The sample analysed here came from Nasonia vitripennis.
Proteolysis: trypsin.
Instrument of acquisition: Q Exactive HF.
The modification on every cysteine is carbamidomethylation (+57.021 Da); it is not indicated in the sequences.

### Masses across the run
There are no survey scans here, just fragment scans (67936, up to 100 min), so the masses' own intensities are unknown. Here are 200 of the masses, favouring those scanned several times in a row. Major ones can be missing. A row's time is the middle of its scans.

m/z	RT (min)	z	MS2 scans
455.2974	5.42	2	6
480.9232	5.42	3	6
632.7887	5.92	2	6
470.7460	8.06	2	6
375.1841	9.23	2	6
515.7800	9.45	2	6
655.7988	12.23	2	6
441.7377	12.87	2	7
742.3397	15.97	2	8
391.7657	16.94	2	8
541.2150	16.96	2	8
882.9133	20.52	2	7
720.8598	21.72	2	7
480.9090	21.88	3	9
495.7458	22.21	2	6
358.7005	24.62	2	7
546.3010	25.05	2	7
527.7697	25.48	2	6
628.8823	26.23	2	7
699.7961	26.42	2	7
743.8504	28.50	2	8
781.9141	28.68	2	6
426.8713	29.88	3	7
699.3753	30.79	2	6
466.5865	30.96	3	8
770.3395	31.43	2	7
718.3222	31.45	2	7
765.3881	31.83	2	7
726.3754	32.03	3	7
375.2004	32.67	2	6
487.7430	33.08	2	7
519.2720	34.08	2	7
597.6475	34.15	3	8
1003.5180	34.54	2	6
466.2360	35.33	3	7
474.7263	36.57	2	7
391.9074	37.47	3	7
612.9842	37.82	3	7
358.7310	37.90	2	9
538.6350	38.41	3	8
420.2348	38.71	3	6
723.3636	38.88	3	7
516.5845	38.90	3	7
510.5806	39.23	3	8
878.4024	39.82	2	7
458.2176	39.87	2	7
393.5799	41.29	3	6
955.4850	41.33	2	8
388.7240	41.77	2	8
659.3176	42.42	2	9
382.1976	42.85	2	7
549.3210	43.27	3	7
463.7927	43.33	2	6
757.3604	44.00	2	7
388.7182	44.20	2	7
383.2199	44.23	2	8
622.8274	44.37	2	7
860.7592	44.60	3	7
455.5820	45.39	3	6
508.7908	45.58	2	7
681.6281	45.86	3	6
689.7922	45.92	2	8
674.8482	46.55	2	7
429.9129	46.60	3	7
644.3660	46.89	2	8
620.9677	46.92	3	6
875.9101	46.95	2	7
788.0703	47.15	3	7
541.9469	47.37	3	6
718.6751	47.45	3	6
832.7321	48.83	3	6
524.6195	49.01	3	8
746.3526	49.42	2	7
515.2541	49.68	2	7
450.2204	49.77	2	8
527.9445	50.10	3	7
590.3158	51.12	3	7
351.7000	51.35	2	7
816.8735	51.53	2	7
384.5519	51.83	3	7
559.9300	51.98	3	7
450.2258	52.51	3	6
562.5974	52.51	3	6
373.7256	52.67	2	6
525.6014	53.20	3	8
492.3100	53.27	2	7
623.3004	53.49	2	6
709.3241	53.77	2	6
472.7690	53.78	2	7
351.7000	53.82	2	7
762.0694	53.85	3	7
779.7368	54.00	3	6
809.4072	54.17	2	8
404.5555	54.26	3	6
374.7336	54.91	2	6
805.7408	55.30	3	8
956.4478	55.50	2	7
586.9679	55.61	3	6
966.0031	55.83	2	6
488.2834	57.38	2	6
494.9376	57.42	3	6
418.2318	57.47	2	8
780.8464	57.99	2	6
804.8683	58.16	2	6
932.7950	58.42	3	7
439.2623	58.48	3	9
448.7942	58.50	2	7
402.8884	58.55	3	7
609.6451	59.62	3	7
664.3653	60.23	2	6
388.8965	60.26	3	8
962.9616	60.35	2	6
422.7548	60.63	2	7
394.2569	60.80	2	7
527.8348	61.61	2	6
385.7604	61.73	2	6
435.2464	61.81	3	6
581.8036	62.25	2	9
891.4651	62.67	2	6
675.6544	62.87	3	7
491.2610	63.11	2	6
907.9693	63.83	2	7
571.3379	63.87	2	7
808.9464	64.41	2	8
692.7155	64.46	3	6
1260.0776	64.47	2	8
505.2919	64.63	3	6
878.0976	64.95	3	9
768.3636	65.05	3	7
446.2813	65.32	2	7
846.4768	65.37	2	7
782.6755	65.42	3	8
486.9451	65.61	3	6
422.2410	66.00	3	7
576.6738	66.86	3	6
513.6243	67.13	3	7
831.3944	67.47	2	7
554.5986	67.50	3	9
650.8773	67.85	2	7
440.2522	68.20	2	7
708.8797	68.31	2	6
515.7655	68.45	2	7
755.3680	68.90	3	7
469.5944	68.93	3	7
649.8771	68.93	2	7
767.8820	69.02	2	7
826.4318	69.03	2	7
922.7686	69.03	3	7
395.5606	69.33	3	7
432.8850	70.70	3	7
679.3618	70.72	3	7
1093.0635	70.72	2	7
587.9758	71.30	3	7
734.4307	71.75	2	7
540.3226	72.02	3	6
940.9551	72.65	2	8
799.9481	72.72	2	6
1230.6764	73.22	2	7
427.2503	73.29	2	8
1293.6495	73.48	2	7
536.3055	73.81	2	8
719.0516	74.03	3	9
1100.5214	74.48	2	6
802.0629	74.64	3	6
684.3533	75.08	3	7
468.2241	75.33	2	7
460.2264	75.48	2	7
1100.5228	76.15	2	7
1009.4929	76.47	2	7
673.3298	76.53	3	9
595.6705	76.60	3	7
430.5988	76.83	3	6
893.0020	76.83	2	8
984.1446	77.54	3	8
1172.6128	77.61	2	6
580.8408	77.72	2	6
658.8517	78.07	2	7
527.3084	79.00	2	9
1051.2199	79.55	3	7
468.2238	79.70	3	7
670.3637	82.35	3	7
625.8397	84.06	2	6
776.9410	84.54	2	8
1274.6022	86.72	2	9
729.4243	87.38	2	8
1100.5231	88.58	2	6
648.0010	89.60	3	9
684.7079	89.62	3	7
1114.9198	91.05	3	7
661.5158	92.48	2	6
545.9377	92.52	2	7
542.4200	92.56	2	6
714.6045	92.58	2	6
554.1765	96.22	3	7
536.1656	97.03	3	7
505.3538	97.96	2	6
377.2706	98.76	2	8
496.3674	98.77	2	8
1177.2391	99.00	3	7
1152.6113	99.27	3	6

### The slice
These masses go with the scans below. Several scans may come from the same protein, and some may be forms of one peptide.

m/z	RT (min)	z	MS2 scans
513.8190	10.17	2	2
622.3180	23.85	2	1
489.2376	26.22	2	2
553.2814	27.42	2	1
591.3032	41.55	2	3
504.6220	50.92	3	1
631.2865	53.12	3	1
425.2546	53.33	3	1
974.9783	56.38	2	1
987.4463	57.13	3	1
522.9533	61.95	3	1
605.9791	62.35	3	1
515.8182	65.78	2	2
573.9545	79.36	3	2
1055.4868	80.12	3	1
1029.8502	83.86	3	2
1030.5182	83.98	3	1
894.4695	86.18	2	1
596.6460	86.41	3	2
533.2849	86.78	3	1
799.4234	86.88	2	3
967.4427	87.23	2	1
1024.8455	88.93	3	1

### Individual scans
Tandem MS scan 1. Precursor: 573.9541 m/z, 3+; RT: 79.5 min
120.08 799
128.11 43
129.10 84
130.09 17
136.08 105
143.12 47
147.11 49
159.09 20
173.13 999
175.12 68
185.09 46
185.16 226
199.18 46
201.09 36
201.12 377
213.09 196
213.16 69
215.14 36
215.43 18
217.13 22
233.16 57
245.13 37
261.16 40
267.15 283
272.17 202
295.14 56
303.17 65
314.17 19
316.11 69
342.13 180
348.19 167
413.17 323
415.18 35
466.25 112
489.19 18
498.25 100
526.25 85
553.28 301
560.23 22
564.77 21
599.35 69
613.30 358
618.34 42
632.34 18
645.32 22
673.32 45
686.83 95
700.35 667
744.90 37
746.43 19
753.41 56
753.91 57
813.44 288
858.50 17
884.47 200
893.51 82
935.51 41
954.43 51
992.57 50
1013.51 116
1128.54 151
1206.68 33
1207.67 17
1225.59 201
Match: SLFFPDEAIFSGHPR (99%)
Protein: Glutamate--cysteine ligase (100121797, A0A7M7G6R7)
Peaks accounted for: immonium F 120.08, a2 173.13, y1 175.12, internal PD-CO 185.09, internal EA 201.09, b2 201.12, internal PD 213.09, internal FP-CO 217.13, internal LF-CO 233.16, internal FP 245.13, internal LF 261.16, internal FF-CO 267.15, y2 272.17, internal FF 295.14, internal EAI 314.17, internal DEA 316.11, internal PDE 342.13, b3 348.19, internal PDEA 413.17, y4 466.25, internal FPDE 489.19, y9-H2O 2+ 498.25, internal PDEAI 526.25, y5 553.28, y10 2+ 564.77, y11 2+ 613.30, internal PDEAIF 673.32, y12 2+ 686.83, y6 700.35, y7 813.44, y8 884.47, y9 1013.51, y10 1128.54, y11 1225.59

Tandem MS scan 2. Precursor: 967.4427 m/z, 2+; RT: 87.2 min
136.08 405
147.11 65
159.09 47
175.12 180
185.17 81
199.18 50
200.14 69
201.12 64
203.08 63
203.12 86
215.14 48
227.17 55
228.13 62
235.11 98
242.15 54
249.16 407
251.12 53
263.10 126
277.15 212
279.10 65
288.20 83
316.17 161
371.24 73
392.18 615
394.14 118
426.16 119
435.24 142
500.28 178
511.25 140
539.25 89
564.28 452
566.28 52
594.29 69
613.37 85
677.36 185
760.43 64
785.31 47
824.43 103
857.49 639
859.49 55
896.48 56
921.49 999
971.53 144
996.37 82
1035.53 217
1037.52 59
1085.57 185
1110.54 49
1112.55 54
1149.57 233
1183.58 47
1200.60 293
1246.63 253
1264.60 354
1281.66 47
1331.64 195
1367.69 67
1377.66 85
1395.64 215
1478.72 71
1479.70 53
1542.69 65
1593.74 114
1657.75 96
Match: LYDFMDNNPFIEM[Oxidation]LR (99%)
Protein: Acetyl-CoA hydrolase (A0A7M7QU47)
Peaks accounted for: immonium Y 136.08, y1 175.12, internal DF-CO 235.11, a2 249.16, internal DF 263.10, b2 277.15, internal YD 279.10, y2 288.20, y3-CH4SO 371.24, b3 392.18, internal DFM 394.14, internal YDF 426.16, y3 435.24, y4-CH4SO 500.28, a4 511.25, b4 539.25, y4 564.28, y5-CH4SO 613.37, y5 677.36, b6 785.31, y6 824.43, y7-CH4SO 857.49, y7 921.49, y8-CH4SO 971.53, b8-NH3 996.37, y8 1035.53, y9-CH4SO 1085.57, y9 1149.57, y10-CH4SO 1200.60, y10 1264.60, y11-CH4SO 1331.64, y11 1395.64, y12-CH4SO 1478.72, y13-CH4SO 1593.74, y13 1657.75

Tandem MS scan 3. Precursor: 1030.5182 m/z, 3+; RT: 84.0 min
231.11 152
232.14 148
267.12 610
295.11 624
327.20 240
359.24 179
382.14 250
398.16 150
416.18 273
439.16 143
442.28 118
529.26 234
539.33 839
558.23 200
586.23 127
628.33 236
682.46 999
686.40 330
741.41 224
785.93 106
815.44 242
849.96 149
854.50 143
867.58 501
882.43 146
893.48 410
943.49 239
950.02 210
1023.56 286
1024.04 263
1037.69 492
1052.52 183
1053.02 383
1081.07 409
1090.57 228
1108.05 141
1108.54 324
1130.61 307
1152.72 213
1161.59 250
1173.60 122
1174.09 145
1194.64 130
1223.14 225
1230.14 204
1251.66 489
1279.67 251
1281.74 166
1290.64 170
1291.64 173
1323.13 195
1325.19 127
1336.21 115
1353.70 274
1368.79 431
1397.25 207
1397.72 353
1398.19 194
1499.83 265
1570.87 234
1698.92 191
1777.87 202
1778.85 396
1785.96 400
Match: M[Oxidation]FSGFGGQVDFISGAAMSEDGLGKPIIALR at M+2 (99%)
Protein: Acetyl-CoA hydrolase (A0A7M7QU47)
Peaks accounted for: b2-CH4SO 231.11, a2 267.12, b2 295.11, y3 359.24, b3 382.14, b4 439.16, b5 586.23, y6 682.46, y14-H2O 2+ 741.41, y15 2+ 785.93, y17 2+ 849.96, y8 867.58, y18 2+ 893.48, y19 2+ 950.02, y20 2+ 1023.56, y10 1037.69, y21 2+ 1081.07, y22 2+ 1130.61, y11 1152.72, y23 2+ 1194.64, y24 2+ 1223.14, y25 2+ 1251.66, y12 1281.74, y26 2+ 1325.19, y27 2+ 1353.70, y13 1368.79, y14 1499.83, y15 1570.87, y17 1698.92, y18 1785.96

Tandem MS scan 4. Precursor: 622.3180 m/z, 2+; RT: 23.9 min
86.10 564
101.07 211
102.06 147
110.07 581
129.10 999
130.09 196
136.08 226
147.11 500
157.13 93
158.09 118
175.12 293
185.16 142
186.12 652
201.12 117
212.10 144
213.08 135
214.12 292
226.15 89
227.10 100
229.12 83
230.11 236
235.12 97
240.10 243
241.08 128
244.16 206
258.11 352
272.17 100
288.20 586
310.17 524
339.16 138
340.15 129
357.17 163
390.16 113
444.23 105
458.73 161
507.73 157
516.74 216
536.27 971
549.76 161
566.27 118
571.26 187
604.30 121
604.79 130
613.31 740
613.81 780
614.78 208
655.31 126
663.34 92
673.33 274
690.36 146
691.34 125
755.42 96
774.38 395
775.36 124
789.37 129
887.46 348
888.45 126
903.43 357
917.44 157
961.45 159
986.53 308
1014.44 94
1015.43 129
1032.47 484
Match: QEVLTHPEYK (99%)
Protein: Glutamate--cysteine ligase (100121797, A0A7M7G6R7)
Peaks accounted for: immonium L/I 86.10, a1 101.07, immonium E 102.06, immonium H 110.07, y1-H2O 129.10, y1-NH3 130.09, immonium Y 136.08, y1 147.11, internal EV-CO 201.12, internal PE 227.10, internal EV 229.12, a2 230.11, internal HP 235.12, b2-H2O 240.10, b2-NH3 241.08, b2 258.11, y2 310.17, b3-H2O 339.16, b3-NH3 340.15, b3 357.17, internal PEY 390.16, y7 2+ 444.23, b8-H2O 2+ 458.73, y4 536.27, p-H2O 2+ 613.31, p-NH3 2+ 613.81, y5-H2O 655.31, y5 673.33, b6-H2O 690.36, b6-NH3 691.34, y6 774.38, y7 887.46, b8-NH3 917.44, y8 986.53

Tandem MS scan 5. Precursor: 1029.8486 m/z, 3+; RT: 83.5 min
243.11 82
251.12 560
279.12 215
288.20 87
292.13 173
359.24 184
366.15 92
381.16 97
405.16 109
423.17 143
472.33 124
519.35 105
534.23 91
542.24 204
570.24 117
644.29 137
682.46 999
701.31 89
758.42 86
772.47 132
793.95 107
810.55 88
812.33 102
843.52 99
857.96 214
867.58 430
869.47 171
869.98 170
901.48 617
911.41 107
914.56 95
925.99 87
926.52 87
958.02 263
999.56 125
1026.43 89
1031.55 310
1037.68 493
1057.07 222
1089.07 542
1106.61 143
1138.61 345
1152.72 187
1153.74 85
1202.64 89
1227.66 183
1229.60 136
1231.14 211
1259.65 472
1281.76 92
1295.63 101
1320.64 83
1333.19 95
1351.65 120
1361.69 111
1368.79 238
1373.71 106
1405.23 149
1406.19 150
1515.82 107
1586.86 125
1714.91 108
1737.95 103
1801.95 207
Match: MFSGFGGQVDFISGAAM[Oxidation]SEDGLGKPIIALR (99%)
Protein: Acetyl-CoA hydrolase (A0A7M7QU47)
Peaks accounted for: internal GGQ 243.11, a2 251.12, b2 279.12, y2 288.20, internal FSG 292.13, y3 359.24, b3 366.15, b4-H2O 405.16, b4 423.17, y4 472.33, y10 2+ 519.35, a5 542.24, b5 570.24, y6 682.46, y14 2+ 758.42, y15 2+ 793.95, y7 810.55, b8 812.33, y17 2+ 857.96, y8 867.58, y18 2+ 901.48, b9 911.41, y19 2+ 958.02, y20-CH4SO 2+ 999.56, b10 1026.43, y20 2+ 1031.55, y10 1037.68, y21-CH4SO 2+ 1057.07, y21 2+ 1089.07, y22-CH4SO 2+ 1106.61, y22 2+ 1138.61, y11 1152.72, y23 2+ 1202.64, y25-CH4SO 2+ 1227.66, y24 2+ 1231.14, y25 2+ 1259.65, y12 1281.76, y26 2+ 1333.19, y27 2+ 1361.69, y13 1368.79, y28 2+ 1405.23, y14 1515.82, y15 1586.86, y17 1714.91, y18-CH4SO 1737.95, y18 1801.95

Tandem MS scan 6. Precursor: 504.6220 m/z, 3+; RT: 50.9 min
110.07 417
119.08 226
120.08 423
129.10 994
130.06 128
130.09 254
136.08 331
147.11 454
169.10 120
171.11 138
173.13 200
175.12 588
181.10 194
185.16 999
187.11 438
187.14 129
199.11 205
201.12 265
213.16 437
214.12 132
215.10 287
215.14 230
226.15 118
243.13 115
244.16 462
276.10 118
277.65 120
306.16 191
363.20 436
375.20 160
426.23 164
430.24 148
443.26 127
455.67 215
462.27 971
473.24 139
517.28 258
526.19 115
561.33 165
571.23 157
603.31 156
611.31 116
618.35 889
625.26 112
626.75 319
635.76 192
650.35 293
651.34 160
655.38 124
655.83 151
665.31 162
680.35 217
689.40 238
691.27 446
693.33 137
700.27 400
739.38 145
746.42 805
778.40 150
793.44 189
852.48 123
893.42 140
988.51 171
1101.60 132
Match: IVPTLNQGAGVVTSR (99%)
Protein: Acetyl-CoA hydrolase (A0A7M7QU47)
Peaks accounted for: y1 175.12, a2 185.16, b2 213.16, y3 363.20, internal PTLN 426.23, y4 462.27, y5 561.33, internal PTLNQG 611.31, y6 618.35, y13 2+ 650.35, y7 689.40, y10 988.51, y11 1101.60

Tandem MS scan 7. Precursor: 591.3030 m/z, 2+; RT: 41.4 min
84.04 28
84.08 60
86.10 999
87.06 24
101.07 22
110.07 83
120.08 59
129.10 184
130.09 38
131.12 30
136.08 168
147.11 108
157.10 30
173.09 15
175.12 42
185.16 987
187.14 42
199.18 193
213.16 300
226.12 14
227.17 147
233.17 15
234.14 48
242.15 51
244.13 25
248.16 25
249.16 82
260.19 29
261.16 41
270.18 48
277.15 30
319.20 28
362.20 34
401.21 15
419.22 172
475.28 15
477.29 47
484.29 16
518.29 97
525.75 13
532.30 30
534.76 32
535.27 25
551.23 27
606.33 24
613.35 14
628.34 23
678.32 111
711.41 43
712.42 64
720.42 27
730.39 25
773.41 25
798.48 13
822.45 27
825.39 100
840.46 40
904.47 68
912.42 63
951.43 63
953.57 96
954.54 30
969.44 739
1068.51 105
Match: IVGSFCVGTNK (99%)
Protein: Acetyl-CoA hydrolase (A0A7M7QU47)
Peaks accounted for: immonium K-NH3 84.08, immonium L/I 86.10, immonium N 87.06, immonium F 120.08, y1-H2O 129.10, y1-NH3 130.09, y1 147.11, internal VG 157.10, a2 185.16, b2 213.16, y2-NH3 244.13, y2 261.16, b3 270.18, y3 362.20, y4-H2O 401.21, y4 419.22, y5 518.29, y10-H2O 2+ 525.75, y10 2+ 534.76, y6 678.32, y7 825.39, y8 912.42, y9-H2O 951.43, y9 969.44, y10 1068.51

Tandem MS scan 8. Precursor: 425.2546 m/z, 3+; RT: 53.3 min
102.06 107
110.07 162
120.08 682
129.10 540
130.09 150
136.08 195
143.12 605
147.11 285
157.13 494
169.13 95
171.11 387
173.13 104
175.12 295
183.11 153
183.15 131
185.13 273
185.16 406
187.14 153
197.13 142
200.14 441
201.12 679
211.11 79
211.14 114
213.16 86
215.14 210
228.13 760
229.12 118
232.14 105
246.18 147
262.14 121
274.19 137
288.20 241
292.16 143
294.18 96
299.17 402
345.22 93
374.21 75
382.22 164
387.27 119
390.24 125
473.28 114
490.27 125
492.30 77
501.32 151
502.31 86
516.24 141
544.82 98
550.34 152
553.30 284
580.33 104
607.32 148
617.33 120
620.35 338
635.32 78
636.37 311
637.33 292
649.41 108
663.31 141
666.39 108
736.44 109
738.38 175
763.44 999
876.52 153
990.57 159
Match: VAINLPIYKDK (99%)
Protein: Glutamate--cysteine ligase (100121797, A0A7M7G6R7)
Peaks accounted for: y1-H2O 129.10, y1-NH3 130.09, immonium Y 136.08, a2 143.12, y1 147.11, b2 171.11, y2 262.14, internal AIN 299.17, internal PIY 374.21, y6 2+ 382.22, y3 390.24, internal PIYK 502.31, y4 553.30, internal PIYKD 617.33, y5 666.39, y6 763.44, y7 876.52, y8 990.57
Likely co-fragmented peptide: TREEFLNLVR/3 at m/z 426.24, with y1 175.12, y2 274.19, y3 387.27, y4 501.32, b4 516.24, b5 663.31

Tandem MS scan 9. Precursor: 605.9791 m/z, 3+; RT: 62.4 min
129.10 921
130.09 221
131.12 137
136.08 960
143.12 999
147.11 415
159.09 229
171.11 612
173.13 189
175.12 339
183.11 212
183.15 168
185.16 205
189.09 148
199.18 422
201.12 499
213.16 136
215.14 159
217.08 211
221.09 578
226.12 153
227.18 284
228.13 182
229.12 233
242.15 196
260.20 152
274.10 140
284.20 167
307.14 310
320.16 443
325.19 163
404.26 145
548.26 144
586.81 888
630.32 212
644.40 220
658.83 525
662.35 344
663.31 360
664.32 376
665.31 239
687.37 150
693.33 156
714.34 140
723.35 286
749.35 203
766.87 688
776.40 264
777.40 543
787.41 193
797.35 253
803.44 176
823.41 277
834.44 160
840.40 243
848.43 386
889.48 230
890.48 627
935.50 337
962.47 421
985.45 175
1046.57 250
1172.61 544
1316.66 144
Match: GLLSEGSPLNWEETRK (99%)
Protein: Glutamate--cysteine ligase (100121797, A0A7M7G6R7)
Peaks accounted for: y1-H2O 129.10, y1-NH3 130.09, a2 143.12, y1 147.11, immonium W 159.09, b2 171.11, internal SEG 274.10, b3 284.20, internal PLN 325.19, y3 404.26, y9 2+ 586.81, y10 2+ 630.32, y11 2+ 658.83, y5 662.35, y12-H2O 2+ 714.34, y12 2+ 723.35, y13 2+ 766.87, y14 2+ 823.41, y6 848.43, y7 962.47, y9 1172.61, y11 1316.66
Likely co-fragmented peptide: YGVLINIECK/2 at m/z 604.82, with b2 221.09, y2 307.14, b3 320.16, y5 663.31, y6 776.40, y7 889.48

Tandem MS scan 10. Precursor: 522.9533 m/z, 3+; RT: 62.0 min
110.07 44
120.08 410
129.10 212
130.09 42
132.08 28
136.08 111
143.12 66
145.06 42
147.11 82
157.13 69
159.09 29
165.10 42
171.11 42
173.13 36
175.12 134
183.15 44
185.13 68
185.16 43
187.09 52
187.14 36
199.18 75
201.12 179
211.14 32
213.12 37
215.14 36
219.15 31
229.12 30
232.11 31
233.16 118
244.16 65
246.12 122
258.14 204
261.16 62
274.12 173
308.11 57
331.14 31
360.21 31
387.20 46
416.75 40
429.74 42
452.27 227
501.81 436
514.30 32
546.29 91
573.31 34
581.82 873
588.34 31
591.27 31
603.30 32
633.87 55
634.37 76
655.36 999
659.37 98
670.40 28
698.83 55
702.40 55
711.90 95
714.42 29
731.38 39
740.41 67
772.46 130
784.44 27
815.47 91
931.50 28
Match: unassigned

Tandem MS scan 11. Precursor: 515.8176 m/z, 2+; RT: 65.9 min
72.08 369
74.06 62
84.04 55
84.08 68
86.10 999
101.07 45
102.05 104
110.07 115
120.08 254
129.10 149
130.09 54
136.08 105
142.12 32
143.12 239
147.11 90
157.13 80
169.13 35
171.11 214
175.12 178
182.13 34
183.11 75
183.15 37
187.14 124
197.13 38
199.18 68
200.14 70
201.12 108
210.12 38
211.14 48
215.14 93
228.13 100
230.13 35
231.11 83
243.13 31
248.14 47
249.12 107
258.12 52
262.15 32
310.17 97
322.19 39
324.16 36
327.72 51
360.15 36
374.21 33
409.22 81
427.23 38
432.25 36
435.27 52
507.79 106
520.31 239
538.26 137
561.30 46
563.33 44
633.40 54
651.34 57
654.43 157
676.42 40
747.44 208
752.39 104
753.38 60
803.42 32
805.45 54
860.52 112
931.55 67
Against scan 8, this peptide measures about 243.12 Da lighter. The peaks in common include scan 8's b2 and y1. Moved by the same mass: that scan's y4 to 310.17 (y2 here), y6 to 520.31 (y4 here), y7 to 633.40 (y5 here), y8 to 747.44 (y6 here).
Match: VAINLPIYK (99%)
Protein: Glutamate--cysteine ligase (100121797, A0A7M7G6R7)
Peaks accounted for: immonium V 72.08, immonium K-NH3 84.08, immonium L/I 86.10, y1-H2O 129.10, y1-NH3 130.09, immonium Y 136.08, a2 143.12, y1 147.11, b2 171.11, internal LP-CO 183.15, internal IN-CO 200.14, internal LP 211.14, internal IN 228.13, y2 310.17, internal PIY 374.21, y4 520.31, y5 633.40, y6 747.44, y7 860.52, y8 931.55
Likely co-fragmented peptide: EFTLEFSR/2 at m/z 514.76, with y1 175.12, y2 262.15, y3 409.22, y4 538.26, y5 651.34, y6 752.39

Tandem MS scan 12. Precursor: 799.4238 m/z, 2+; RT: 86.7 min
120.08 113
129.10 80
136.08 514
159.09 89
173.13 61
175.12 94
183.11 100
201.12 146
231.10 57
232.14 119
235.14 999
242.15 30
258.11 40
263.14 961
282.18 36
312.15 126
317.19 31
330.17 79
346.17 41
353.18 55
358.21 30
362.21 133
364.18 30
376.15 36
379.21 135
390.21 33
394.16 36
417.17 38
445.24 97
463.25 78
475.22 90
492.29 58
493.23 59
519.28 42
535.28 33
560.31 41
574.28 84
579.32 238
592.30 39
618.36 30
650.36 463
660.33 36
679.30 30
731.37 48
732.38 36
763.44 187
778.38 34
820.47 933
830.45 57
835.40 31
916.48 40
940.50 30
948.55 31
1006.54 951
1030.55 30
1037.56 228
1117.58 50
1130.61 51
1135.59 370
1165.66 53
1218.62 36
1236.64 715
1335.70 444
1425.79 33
Match: YVVTEWGIASLFGR (99%)
Protein: Acetyl-CoA hydrolase (A0A7M7QU47)
Peaks accounted for: immonium F 120.08, immonium Y 136.08, immonium W 159.09, internal VT-CO 173.13, y1 175.12, internal VT-H2O 183.11, internal VT 201.12, internal TE 231.10, y2 232.14, a2 235.14, internal GIA 242.15, b2 263.14, internal VTE-H2O 312.15, internal VTE 330.17, b3 362.21, y3 379.21, internal TEW 417.17, b4-H2O 445.24, b4 463.25, y4 492.29, b5-H2O 574.28, y5 579.32, b5 592.30, y6 650.36, y7 763.44, b6 778.38, y8 820.47, b7 835.40, y9 1006.54, y10-H2O 1117.58, y10 1135.59, y11-H2O 1218.62, y11 1236.64, y12 1335.70

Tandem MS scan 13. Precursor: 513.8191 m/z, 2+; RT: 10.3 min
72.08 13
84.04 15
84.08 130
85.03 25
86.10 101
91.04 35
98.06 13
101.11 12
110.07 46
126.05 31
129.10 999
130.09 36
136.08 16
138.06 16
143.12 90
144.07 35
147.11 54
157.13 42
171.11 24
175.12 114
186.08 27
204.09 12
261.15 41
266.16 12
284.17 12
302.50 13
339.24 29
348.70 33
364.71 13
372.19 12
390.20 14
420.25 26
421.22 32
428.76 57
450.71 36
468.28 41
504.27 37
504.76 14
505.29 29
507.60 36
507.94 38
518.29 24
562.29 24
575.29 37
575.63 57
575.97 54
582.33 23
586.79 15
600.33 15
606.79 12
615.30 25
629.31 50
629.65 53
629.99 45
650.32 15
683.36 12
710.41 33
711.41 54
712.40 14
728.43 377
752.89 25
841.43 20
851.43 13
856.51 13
Match: GLKPLKENK (99%)
Protein: Glutamate--cysteine ligase (100121797, A0A7M7G6R7)
Peaks accounted for: immonium E-H2O 84.04, immonium K-NH3 84.08, immonium L/I 86.10, immonium K 101.11, y1-H2O 129.10, y1-NH3 130.09, a2 143.12, y1 147.11, b2 171.11, y2 261.15, internal LKP 339.24, y6 2+ 364.71, y3-H2O 372.19, y3 390.20, y7-NH3 2+ 420.25, y7 2+ 428.76, internal PLKE 468.28, y4 518.29, internal PLKEN 582.33, y6-H2O 710.41, y6-NH3 711.41, y6 728.43, y7 856.51

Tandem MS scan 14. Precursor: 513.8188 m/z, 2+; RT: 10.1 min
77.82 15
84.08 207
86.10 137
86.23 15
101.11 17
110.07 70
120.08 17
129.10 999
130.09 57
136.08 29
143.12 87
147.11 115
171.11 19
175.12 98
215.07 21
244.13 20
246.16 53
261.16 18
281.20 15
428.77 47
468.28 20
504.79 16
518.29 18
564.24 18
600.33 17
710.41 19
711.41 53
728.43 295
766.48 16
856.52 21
The same precursor as scan 13 and at about the same time. The peaks in common include that scan's b2, y1, y2, y4, y6, y7 and y7 2+.
Match: GLKPLKENK (99%)
Protein: Glutamate--cysteine ligase (100121797, A0A7M7G6R7)
Peaks accounted for: immonium K-NH3 84.08, immonium L/I 86.10, immonium K 101.11, y1-H2O 129.10, y1-NH3 130.09, a2 143.12, y1 147.11, b2 171.11, y2-NH3 244.13, y2 261.16, b3-H2O 281.20, y7 2+ 428.77, internal PLKE 468.28, y4 518.29, y6-H2O 710.41, y6 728.43, b7 766.48, y7 856.52

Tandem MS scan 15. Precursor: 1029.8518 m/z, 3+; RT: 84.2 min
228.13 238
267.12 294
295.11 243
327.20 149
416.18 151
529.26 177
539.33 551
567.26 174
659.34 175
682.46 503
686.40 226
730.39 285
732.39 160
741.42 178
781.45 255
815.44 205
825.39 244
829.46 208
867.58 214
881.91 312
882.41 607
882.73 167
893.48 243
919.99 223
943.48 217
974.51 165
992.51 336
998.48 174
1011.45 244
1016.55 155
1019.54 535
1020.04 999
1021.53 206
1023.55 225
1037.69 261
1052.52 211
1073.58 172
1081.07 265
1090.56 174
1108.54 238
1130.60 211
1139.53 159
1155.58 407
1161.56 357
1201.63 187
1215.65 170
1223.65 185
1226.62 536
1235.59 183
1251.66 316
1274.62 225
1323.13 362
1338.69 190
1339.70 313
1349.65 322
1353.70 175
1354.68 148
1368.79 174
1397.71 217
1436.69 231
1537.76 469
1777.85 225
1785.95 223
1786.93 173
The same precursor as scan 5. A modification may sit on another residue here, which would move the fragments between the two sites. Shared peaks include that scan's y6, y8, y10 and y13.
Match: M[Oxidation]FSGFGGQVDFISGAAMSEDGLGKPIIALR (90%)
Protein: Acetyl-CoA hydrolase (A0A7M7QU47)
Peaks accounted for: internal GLG 228.13, a2 267.12, b2 295.11, y6 682.46, y14-H2O 2+ 741.42, y8 867.58, y18 2+ 893.48, y20 2+ 1023.55, y10 1037.69, y21 2+ 1081.07, y22 2+ 1130.60, y25 2+ 1251.66, y27 2+ 1353.70, y13 1368.79, y18 1785.95

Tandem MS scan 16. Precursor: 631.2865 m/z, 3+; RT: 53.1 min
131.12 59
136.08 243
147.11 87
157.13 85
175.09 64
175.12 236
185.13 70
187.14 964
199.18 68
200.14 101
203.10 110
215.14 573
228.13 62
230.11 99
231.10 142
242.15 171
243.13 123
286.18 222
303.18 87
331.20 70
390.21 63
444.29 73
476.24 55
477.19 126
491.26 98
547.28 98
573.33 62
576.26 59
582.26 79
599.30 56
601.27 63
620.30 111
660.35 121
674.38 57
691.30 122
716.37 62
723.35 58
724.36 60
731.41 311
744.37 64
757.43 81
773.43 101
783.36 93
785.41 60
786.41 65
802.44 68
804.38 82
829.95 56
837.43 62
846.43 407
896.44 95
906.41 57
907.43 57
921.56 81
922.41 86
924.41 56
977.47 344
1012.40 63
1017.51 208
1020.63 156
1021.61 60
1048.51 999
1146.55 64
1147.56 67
Match: SRYDSIDSYLSEQGDR at M+1 (75%)
Protein: Glutamate--cysteine ligase (100121797, A0A7M7G6R7), if the peptide is right
Peaks accounted for: immonium Y 136.08, y1 175.12, y6 691.30, y7 804.38, b8-H2O 906.41, b8 924.41

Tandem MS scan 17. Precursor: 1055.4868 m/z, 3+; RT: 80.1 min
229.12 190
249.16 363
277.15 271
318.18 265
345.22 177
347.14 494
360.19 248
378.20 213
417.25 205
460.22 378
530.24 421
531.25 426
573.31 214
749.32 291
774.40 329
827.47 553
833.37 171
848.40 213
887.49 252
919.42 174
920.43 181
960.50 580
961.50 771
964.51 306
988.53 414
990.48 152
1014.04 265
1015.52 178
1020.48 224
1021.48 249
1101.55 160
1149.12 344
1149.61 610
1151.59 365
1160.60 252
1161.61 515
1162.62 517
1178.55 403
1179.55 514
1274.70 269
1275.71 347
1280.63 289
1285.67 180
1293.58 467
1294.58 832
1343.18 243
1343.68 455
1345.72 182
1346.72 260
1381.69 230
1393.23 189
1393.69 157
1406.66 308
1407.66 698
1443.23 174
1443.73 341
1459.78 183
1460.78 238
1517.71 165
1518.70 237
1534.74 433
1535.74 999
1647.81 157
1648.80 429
Match: DITCNTQQGDIKDEYTEYTIDEIVNGK at M+2 (70%) or DITCN[Deamidated]TQQGDIKDEYTEYTIDEIVNGK at M+1 (15%)
Protein: Glutamate--cysteine ligase (100121797, A0A7M7G6R7)
Peaks accounted for, taking the likeliest candidate: b2 229.12, y3 318.18, y4 417.25, y7 774.40, y8 887.49, y9 988.53, y17 2+ 1015.52, y10 1151.59, y11 1280.63, y12 1381.69

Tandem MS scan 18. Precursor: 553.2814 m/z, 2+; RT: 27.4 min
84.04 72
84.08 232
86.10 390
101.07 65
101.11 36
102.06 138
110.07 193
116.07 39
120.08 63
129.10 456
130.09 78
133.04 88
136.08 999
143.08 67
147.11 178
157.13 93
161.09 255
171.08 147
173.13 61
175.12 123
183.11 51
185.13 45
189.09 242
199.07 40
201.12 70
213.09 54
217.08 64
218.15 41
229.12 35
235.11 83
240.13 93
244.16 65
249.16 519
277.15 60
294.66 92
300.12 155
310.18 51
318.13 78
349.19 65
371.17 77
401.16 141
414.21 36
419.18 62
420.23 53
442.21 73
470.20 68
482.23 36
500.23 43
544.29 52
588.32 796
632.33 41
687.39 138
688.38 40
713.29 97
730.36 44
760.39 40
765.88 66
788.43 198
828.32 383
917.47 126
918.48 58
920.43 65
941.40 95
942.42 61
Match: TSETVPAAMAK (99%)
Protein: Glutamate--cysteine ligase (100121797, A0A7M7G6R7)
Peaks accounted for: immonium E-H2O 84.04, immonium K-NH3 84.08, immonium K 101.11, immonium E 102.06, y1-H2O 129.10, y1-NH3 130.09, y1 147.11, a2 161.09, b2-H2O 171.08, b2 189.09, y2-NH3 201.12, y2 218.15, internal PAA 240.13, y6 2+ 294.66, b3-H2O 300.12, b3 318.13, y3 349.19, internal PAAM 371.17, b4-H2O 401.16, b4 419.18, y4 420.23, internal PAAMA 442.21, b5-H2O 500.23, y6 588.32, y7 687.39, y8 788.43, y9 917.47

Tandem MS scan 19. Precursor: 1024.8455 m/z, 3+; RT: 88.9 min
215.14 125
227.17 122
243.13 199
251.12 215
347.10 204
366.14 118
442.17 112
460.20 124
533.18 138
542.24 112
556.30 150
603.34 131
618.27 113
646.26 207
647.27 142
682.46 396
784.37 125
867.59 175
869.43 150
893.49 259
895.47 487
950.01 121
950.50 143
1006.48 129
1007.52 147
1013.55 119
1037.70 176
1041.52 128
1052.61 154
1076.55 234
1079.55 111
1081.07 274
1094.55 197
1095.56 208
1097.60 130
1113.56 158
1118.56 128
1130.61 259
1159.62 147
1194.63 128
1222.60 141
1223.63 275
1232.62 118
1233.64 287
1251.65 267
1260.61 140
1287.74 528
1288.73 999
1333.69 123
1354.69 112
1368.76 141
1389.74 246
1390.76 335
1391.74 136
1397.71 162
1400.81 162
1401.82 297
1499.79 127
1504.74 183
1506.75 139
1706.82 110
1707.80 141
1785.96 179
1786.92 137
Match: MFSGFGGQVDFISGAAMSEDGLGKPIIALR at M+1 (40%) or MFSGFGGQ[Deamidated]VDFISGAAMSEDGLGKPIIALR (40%)
Protein: Acetyl-CoA hydrolase (A0A7M7QU47), if the peptide is right
Peaks accounted for, taking the likeliest candidate: a2 251.12, y6 682.46, y8 867.59, y18 2+ 893.49, y19 2+ 950.01, y10 1037.70, y21 2+ 1081.07, y22 2+ 1130.61, y23 2+ 1194.63, y25 2+ 1251.65, y18 1785.96

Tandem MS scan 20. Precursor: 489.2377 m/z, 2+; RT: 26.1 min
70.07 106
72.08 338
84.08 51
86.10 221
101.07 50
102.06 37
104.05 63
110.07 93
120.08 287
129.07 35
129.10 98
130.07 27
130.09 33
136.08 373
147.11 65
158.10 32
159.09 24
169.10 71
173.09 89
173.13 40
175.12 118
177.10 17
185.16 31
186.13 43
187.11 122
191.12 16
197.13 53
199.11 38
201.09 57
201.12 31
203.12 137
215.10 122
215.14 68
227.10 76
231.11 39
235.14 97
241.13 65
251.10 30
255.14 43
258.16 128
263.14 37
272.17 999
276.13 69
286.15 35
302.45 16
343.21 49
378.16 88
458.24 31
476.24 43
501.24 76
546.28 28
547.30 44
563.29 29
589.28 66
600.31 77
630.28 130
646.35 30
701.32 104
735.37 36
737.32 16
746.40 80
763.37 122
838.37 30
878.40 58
Match: VDYVNDPR (99%)
Protein: Acetyl-CoA hydrolase (A0A7M7QU47)
Peaks accounted for: immonium P 70.07, immonium V 72.08, immonium Y 136.08, y1 175.12, a2 187.11, b2 215.10, internal YV-CO 235.14, y2-NH3 255.14, internal YV 263.14, y2 272.17, b3 378.16, y4 501.24, y5 600.31, y6 763.37, y7 878.40

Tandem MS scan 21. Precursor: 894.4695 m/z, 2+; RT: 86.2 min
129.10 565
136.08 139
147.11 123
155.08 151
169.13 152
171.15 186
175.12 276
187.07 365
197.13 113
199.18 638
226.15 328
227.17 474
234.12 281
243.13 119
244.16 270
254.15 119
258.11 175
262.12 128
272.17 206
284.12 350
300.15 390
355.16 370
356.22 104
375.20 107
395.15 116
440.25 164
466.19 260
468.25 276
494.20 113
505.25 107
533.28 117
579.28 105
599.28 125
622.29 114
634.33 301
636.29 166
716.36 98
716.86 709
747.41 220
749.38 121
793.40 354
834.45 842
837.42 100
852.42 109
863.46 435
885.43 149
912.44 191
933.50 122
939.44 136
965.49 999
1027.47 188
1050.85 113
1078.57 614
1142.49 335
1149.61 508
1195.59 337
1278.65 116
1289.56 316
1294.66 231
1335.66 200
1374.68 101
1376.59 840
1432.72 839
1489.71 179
Match: LLEPGEALMSLTNFPR (99%)
Protein: Glutamate--cysteine ligase (100121797, A0A7M7G6R7)
Peaks accounted for: internal PG 155.08, y1 175.12, internal GE 187.07, a2 199.18, b2 227.17, internal NF-CO 234.12, internal LE 243.13, internal GEA 258.11, internal NF 262.12, y2 272.17, internal EPG 284.12, internal PGEA 355.16, b3 356.22, internal PGEAL 468.25, y4 533.28, y5 634.33, y13 2+ 716.86, y6 747.41, y7 834.45, y8 965.49, y9 1078.57, y10 1149.61, y11 1278.65, y12 1335.66, y13 1432.72

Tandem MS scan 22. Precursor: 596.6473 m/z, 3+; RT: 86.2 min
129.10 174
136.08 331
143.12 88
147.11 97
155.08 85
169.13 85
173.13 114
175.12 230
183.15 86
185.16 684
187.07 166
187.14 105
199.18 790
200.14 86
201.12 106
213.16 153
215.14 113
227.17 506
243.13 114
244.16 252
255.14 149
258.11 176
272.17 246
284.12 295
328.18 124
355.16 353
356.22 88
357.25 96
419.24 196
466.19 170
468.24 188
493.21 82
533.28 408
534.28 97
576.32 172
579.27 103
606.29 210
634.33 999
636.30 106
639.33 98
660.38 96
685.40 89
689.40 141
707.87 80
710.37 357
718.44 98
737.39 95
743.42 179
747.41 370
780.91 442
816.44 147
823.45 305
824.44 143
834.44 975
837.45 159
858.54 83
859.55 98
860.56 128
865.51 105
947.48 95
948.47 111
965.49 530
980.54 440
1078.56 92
Same neutral mass as scan 21, in a different charge state and at about the same time. Shared peaks include that scan's y1, y2, y4, y5, y6, y7, y8 and y9.
Match: LLEPGEALMSLTNFPR (90%)
Protein: Glutamate--cysteine ligase (100121797, A0A7M7G6R7)
Peaks accounted for: internal PG 155.08, internal SL-CO 173.13, y1 175.12, internal GE 187.07, internal LT-CO 187.14, a2 199.18, internal SL 201.12, internal LT 215.14, b2 227.17, internal LE 243.13, y2-NH3 255.14, internal GEA 258.11, y2 272.17, internal EPG 284.12, internal PGEA 355.16, b3 356.22, y3 419.24, internal PGEAL 468.24, y4 533.28, y5 634.33, b6 639.33, b7 710.37, y6 747.41, b8 823.45, y7 834.44, y8-H2O 947.48, y8 965.49, y9 1078.56
Likely co-fragmented peptide: VIDFFTILPK/2 at m/z 596.85, with y1 147.11, b2 213.16, y2 244.16, b3 328.18, y3 357.25, y7 865.51, y8 980.54

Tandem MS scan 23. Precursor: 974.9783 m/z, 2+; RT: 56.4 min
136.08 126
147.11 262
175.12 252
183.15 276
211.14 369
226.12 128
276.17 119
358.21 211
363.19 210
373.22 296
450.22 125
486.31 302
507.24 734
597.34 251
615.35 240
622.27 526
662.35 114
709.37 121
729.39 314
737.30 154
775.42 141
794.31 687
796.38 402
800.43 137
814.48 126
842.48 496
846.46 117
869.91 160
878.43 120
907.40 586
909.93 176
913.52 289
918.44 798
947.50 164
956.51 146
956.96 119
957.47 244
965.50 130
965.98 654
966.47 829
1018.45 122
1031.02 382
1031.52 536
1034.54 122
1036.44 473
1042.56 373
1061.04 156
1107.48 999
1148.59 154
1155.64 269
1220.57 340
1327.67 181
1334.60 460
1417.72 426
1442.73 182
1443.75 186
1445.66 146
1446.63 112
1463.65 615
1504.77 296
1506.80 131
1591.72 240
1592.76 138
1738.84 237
Match: LPFKENLAELGDDGSSEK (99%)
Protein: Glutamate--cysteine ligase (100121797, A0A7M7G6R7)
Peaks accounted for: y1 147.11, a2 183.15, b2 211.14, internal FK 276.17, b3 358.21, y3 363.19, internal PFK 373.22, y4 450.22, b4 486.31, y5 507.24, b5-H2O 597.34, b5 615.35, y6 622.27, b6 729.39, y7 737.30, y8 794.31, y15 2+ 796.38, a7 814.48, b7 842.48, y16 2+ 869.91, y9 907.40, y17-NH3 2+ 909.93, b8 913.52, y17 2+ 918.44, p-H2O 2+ 965.98, p-NH3 2+ 966.47, y10-H2O 1018.45, y10 1036.44, b9 1042.56, y11 1107.48, b10 1155.64, y12 1220.57, b12 1327.67, y13 1334.60, b13 1442.73, y14-H2O 1445.66, y14-NH3 1446.63, y14 1463.65, y15 1591.72, y16 1738.84

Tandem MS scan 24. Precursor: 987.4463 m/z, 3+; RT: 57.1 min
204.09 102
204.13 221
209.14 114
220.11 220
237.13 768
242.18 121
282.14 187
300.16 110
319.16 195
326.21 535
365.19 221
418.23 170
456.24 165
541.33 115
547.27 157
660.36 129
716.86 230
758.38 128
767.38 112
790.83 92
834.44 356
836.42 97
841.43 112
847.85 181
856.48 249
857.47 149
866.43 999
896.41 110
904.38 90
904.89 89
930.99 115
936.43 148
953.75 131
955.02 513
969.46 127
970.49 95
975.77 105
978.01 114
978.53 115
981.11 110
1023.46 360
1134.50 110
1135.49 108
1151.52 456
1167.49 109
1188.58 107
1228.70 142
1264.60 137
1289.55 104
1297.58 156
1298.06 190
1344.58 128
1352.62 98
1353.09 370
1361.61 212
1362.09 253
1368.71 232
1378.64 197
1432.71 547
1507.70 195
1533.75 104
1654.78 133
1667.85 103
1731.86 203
Match: VHQNDLEDTDHFENIQSTNWQTMR at M+2 (90%)
Protein: Glutamate--cysteine ligase (100121797, A0A7M7G6R7)
Peaks accounted for: a2 209.14, b2 237.13, b3 365.19, b13 2+ 790.83, b14 2+ 847.85, y14 2+ 896.41, b15 2+ 904.38, y7 936.43, y23 3+ 953.75, p-NH3 3+ 981.11, y8 1023.46, y9-NH3 1134.50, y9 1151.52, b10 1167.49, y10 1264.60, y21 2+ 1297.58, y22-NH3 2+ 1353.09, y22 2+ 1361.61, y11 1378.64, y12 1507.70, y13 1654.78

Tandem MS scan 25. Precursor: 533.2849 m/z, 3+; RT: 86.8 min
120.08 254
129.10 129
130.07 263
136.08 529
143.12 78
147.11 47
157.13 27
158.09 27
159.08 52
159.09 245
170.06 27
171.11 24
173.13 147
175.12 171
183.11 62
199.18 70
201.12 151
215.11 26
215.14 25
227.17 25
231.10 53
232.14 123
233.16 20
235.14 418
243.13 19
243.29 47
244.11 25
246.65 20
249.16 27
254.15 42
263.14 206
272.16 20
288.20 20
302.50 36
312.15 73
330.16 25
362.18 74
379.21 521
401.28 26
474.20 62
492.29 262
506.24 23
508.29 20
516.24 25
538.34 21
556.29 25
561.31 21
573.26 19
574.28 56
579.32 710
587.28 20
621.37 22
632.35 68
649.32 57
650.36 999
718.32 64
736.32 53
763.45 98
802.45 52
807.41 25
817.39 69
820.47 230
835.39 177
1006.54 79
Same neutral mass as scan 12, in a different charge state and at about the same time. Recurring here: scan 12's y2, y3, y4, y5, y6, y7, y8 and y9.
Match: YVVTEWGIASLFGR (99%)
Protein: Acetyl-CoA hydrolase (A0A7M7QU47)
Peaks accounted for: immonium F 120.08, immonium Y 136.08, internal GI-CO 143.12, y1-NH3 158.09, internal AS 159.08, immonium W 159.09, internal GI 171.11, internal VT-CO 173.13, y1 175.12, internal VT-H2O 183.11, internal VT 201.12, y2-NH3 215.11, internal TE 231.10, y2 232.14, a2 235.14, internal WG 244.11, y4 2+ 246.65, internal IAS-H2O 254.15, b2 263.14, internal IAS 272.16, internal VTE-H2O 312.15, internal VTE 330.16, y3-NH3 362.18, y3 379.21, internal TEWG 474.20, y4 492.29, internal VTEW 516.24, y5-H2O 561.31, b5-H2O 574.28, y5 579.32, y6-H2O 632.35, y6 650.36, y7 763.45, y8-H2O 802.45, a7 807.41, b7-H2O 817.39, y8 820.47, b7 835.39, y9 1006.54

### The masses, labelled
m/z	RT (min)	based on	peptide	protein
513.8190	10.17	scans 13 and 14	GLKPLKENK	Glutamate--cysteine ligase (A0A7M7G6R7)
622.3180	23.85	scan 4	QEVLTHPEYK	Glutamate--cysteine ligase (A0A7M7G6R7)
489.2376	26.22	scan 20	VDYVNDPR	Acetyl-CoA hydrolase (A0A7M7QU47)
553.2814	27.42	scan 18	TSETVPAAMAK	Glutamate--cysteine ligase (A0A7M7G6R7)
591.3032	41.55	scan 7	IVGSFCVGTNK	Acetyl-CoA hydrolase (A0A7M7QU47)
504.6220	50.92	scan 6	IVPTLNQGAGVVTSR	Acetyl-CoA hydrolase (A0A7M7QU47)
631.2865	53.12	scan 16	SRYDSIDSYLSEQGDR at M+1 (uncertain)	Glutamate--cysteine ligase (A0A7M7G6R7), if the peptide is right
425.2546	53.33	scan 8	VAINLPIYKDK	Glutamate--cysteine ligase (A0A7M7G6R7)
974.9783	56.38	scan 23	LPFKENLAELGDDGSSEK	Glutamate--cysteine ligase (A0A7M7G6R7)
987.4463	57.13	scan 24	VHQNDLEDTDHFENIQSTNWQTMR at M+2	Glutamate--cysteine ligase (A0A7M7G6R7)
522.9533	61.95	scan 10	not assigned	-
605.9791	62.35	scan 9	GLLSEGSPLNWEETRK	Glutamate--cysteine ligase (A0A7M7G6R7)
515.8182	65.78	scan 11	VAINLPIYK	Glutamate--cysteine ligase (A0A7M7G6R7)
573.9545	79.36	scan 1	SLFFPDEAIFSGHPR	Glutamate--cysteine ligase (A0A7M7G6R7)
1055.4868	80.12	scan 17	DITCNTQQGDIKDEYTEYTIDEIVNGK at M+2 (uncertain)	Glutamate--cysteine ligase (A0A7M7G6R7)
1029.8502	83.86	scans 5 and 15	MFSGFGGQVDFISGAAM[Oxidation]SEDGLGKPIIALR	Acetyl-CoA hydrolase (A0A7M7QU47)
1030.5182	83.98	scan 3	M[Oxidation]FSGFGGQVDFISGAAMSEDGLGKPIIALR at M+2	Acetyl-CoA hydrolase (A0A7M7QU47)
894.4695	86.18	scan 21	LLEPGEALMSLTNFPR	Glutamate--cysteine ligase (A0A7M7G6R7)
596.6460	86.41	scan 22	LLEPGEALMSLTNFPR	Glutamate--cysteine ligase (A0A7M7G6R7)
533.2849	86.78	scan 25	YVVTEWGIASLFGR	Acetyl-CoA hydrolase (A0A7M7QU47)
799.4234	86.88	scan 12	YVVTEWGIASLFGR	Acetyl-CoA hydrolase (A0A7M7QU47)
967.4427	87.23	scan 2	LYDFMDNNPFIEM[Oxidation]LR	Acetyl-CoA hydrolase (A0A7M7QU47)
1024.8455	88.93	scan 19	MFSGFGGQVDFISGAAMSEDGLGKPIIALR at M+1 (only a guess)	Acetyl-CoA hydrolase (A0A7M7QU47), if the peptide is right

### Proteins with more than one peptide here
- Scans 1, 4, 8, 9, 11, 13, 14, 17, 18, 21, 22, 23 and 24: 11 peptides of Glutamate--cysteine ligase (100121797, A0A7M7G6R7). These scans cover residues 2-17, 134-149, 171-185, 201-211, 215-232, 316-324, 390-413, 492-518, 570-579 and 618-628 of its 636 residues. Scan 16 may belong here too.
- Scans 2, 3, 5, 6, 7, 12, 15, 20 and 25: 6 peptides of Acetyl-CoA hydrolase (A0A7M7QU47). These scans cover residues 307-340, 372-401, 411-425 and 430-443 of its 481 residues. Scan 19 may belong here too.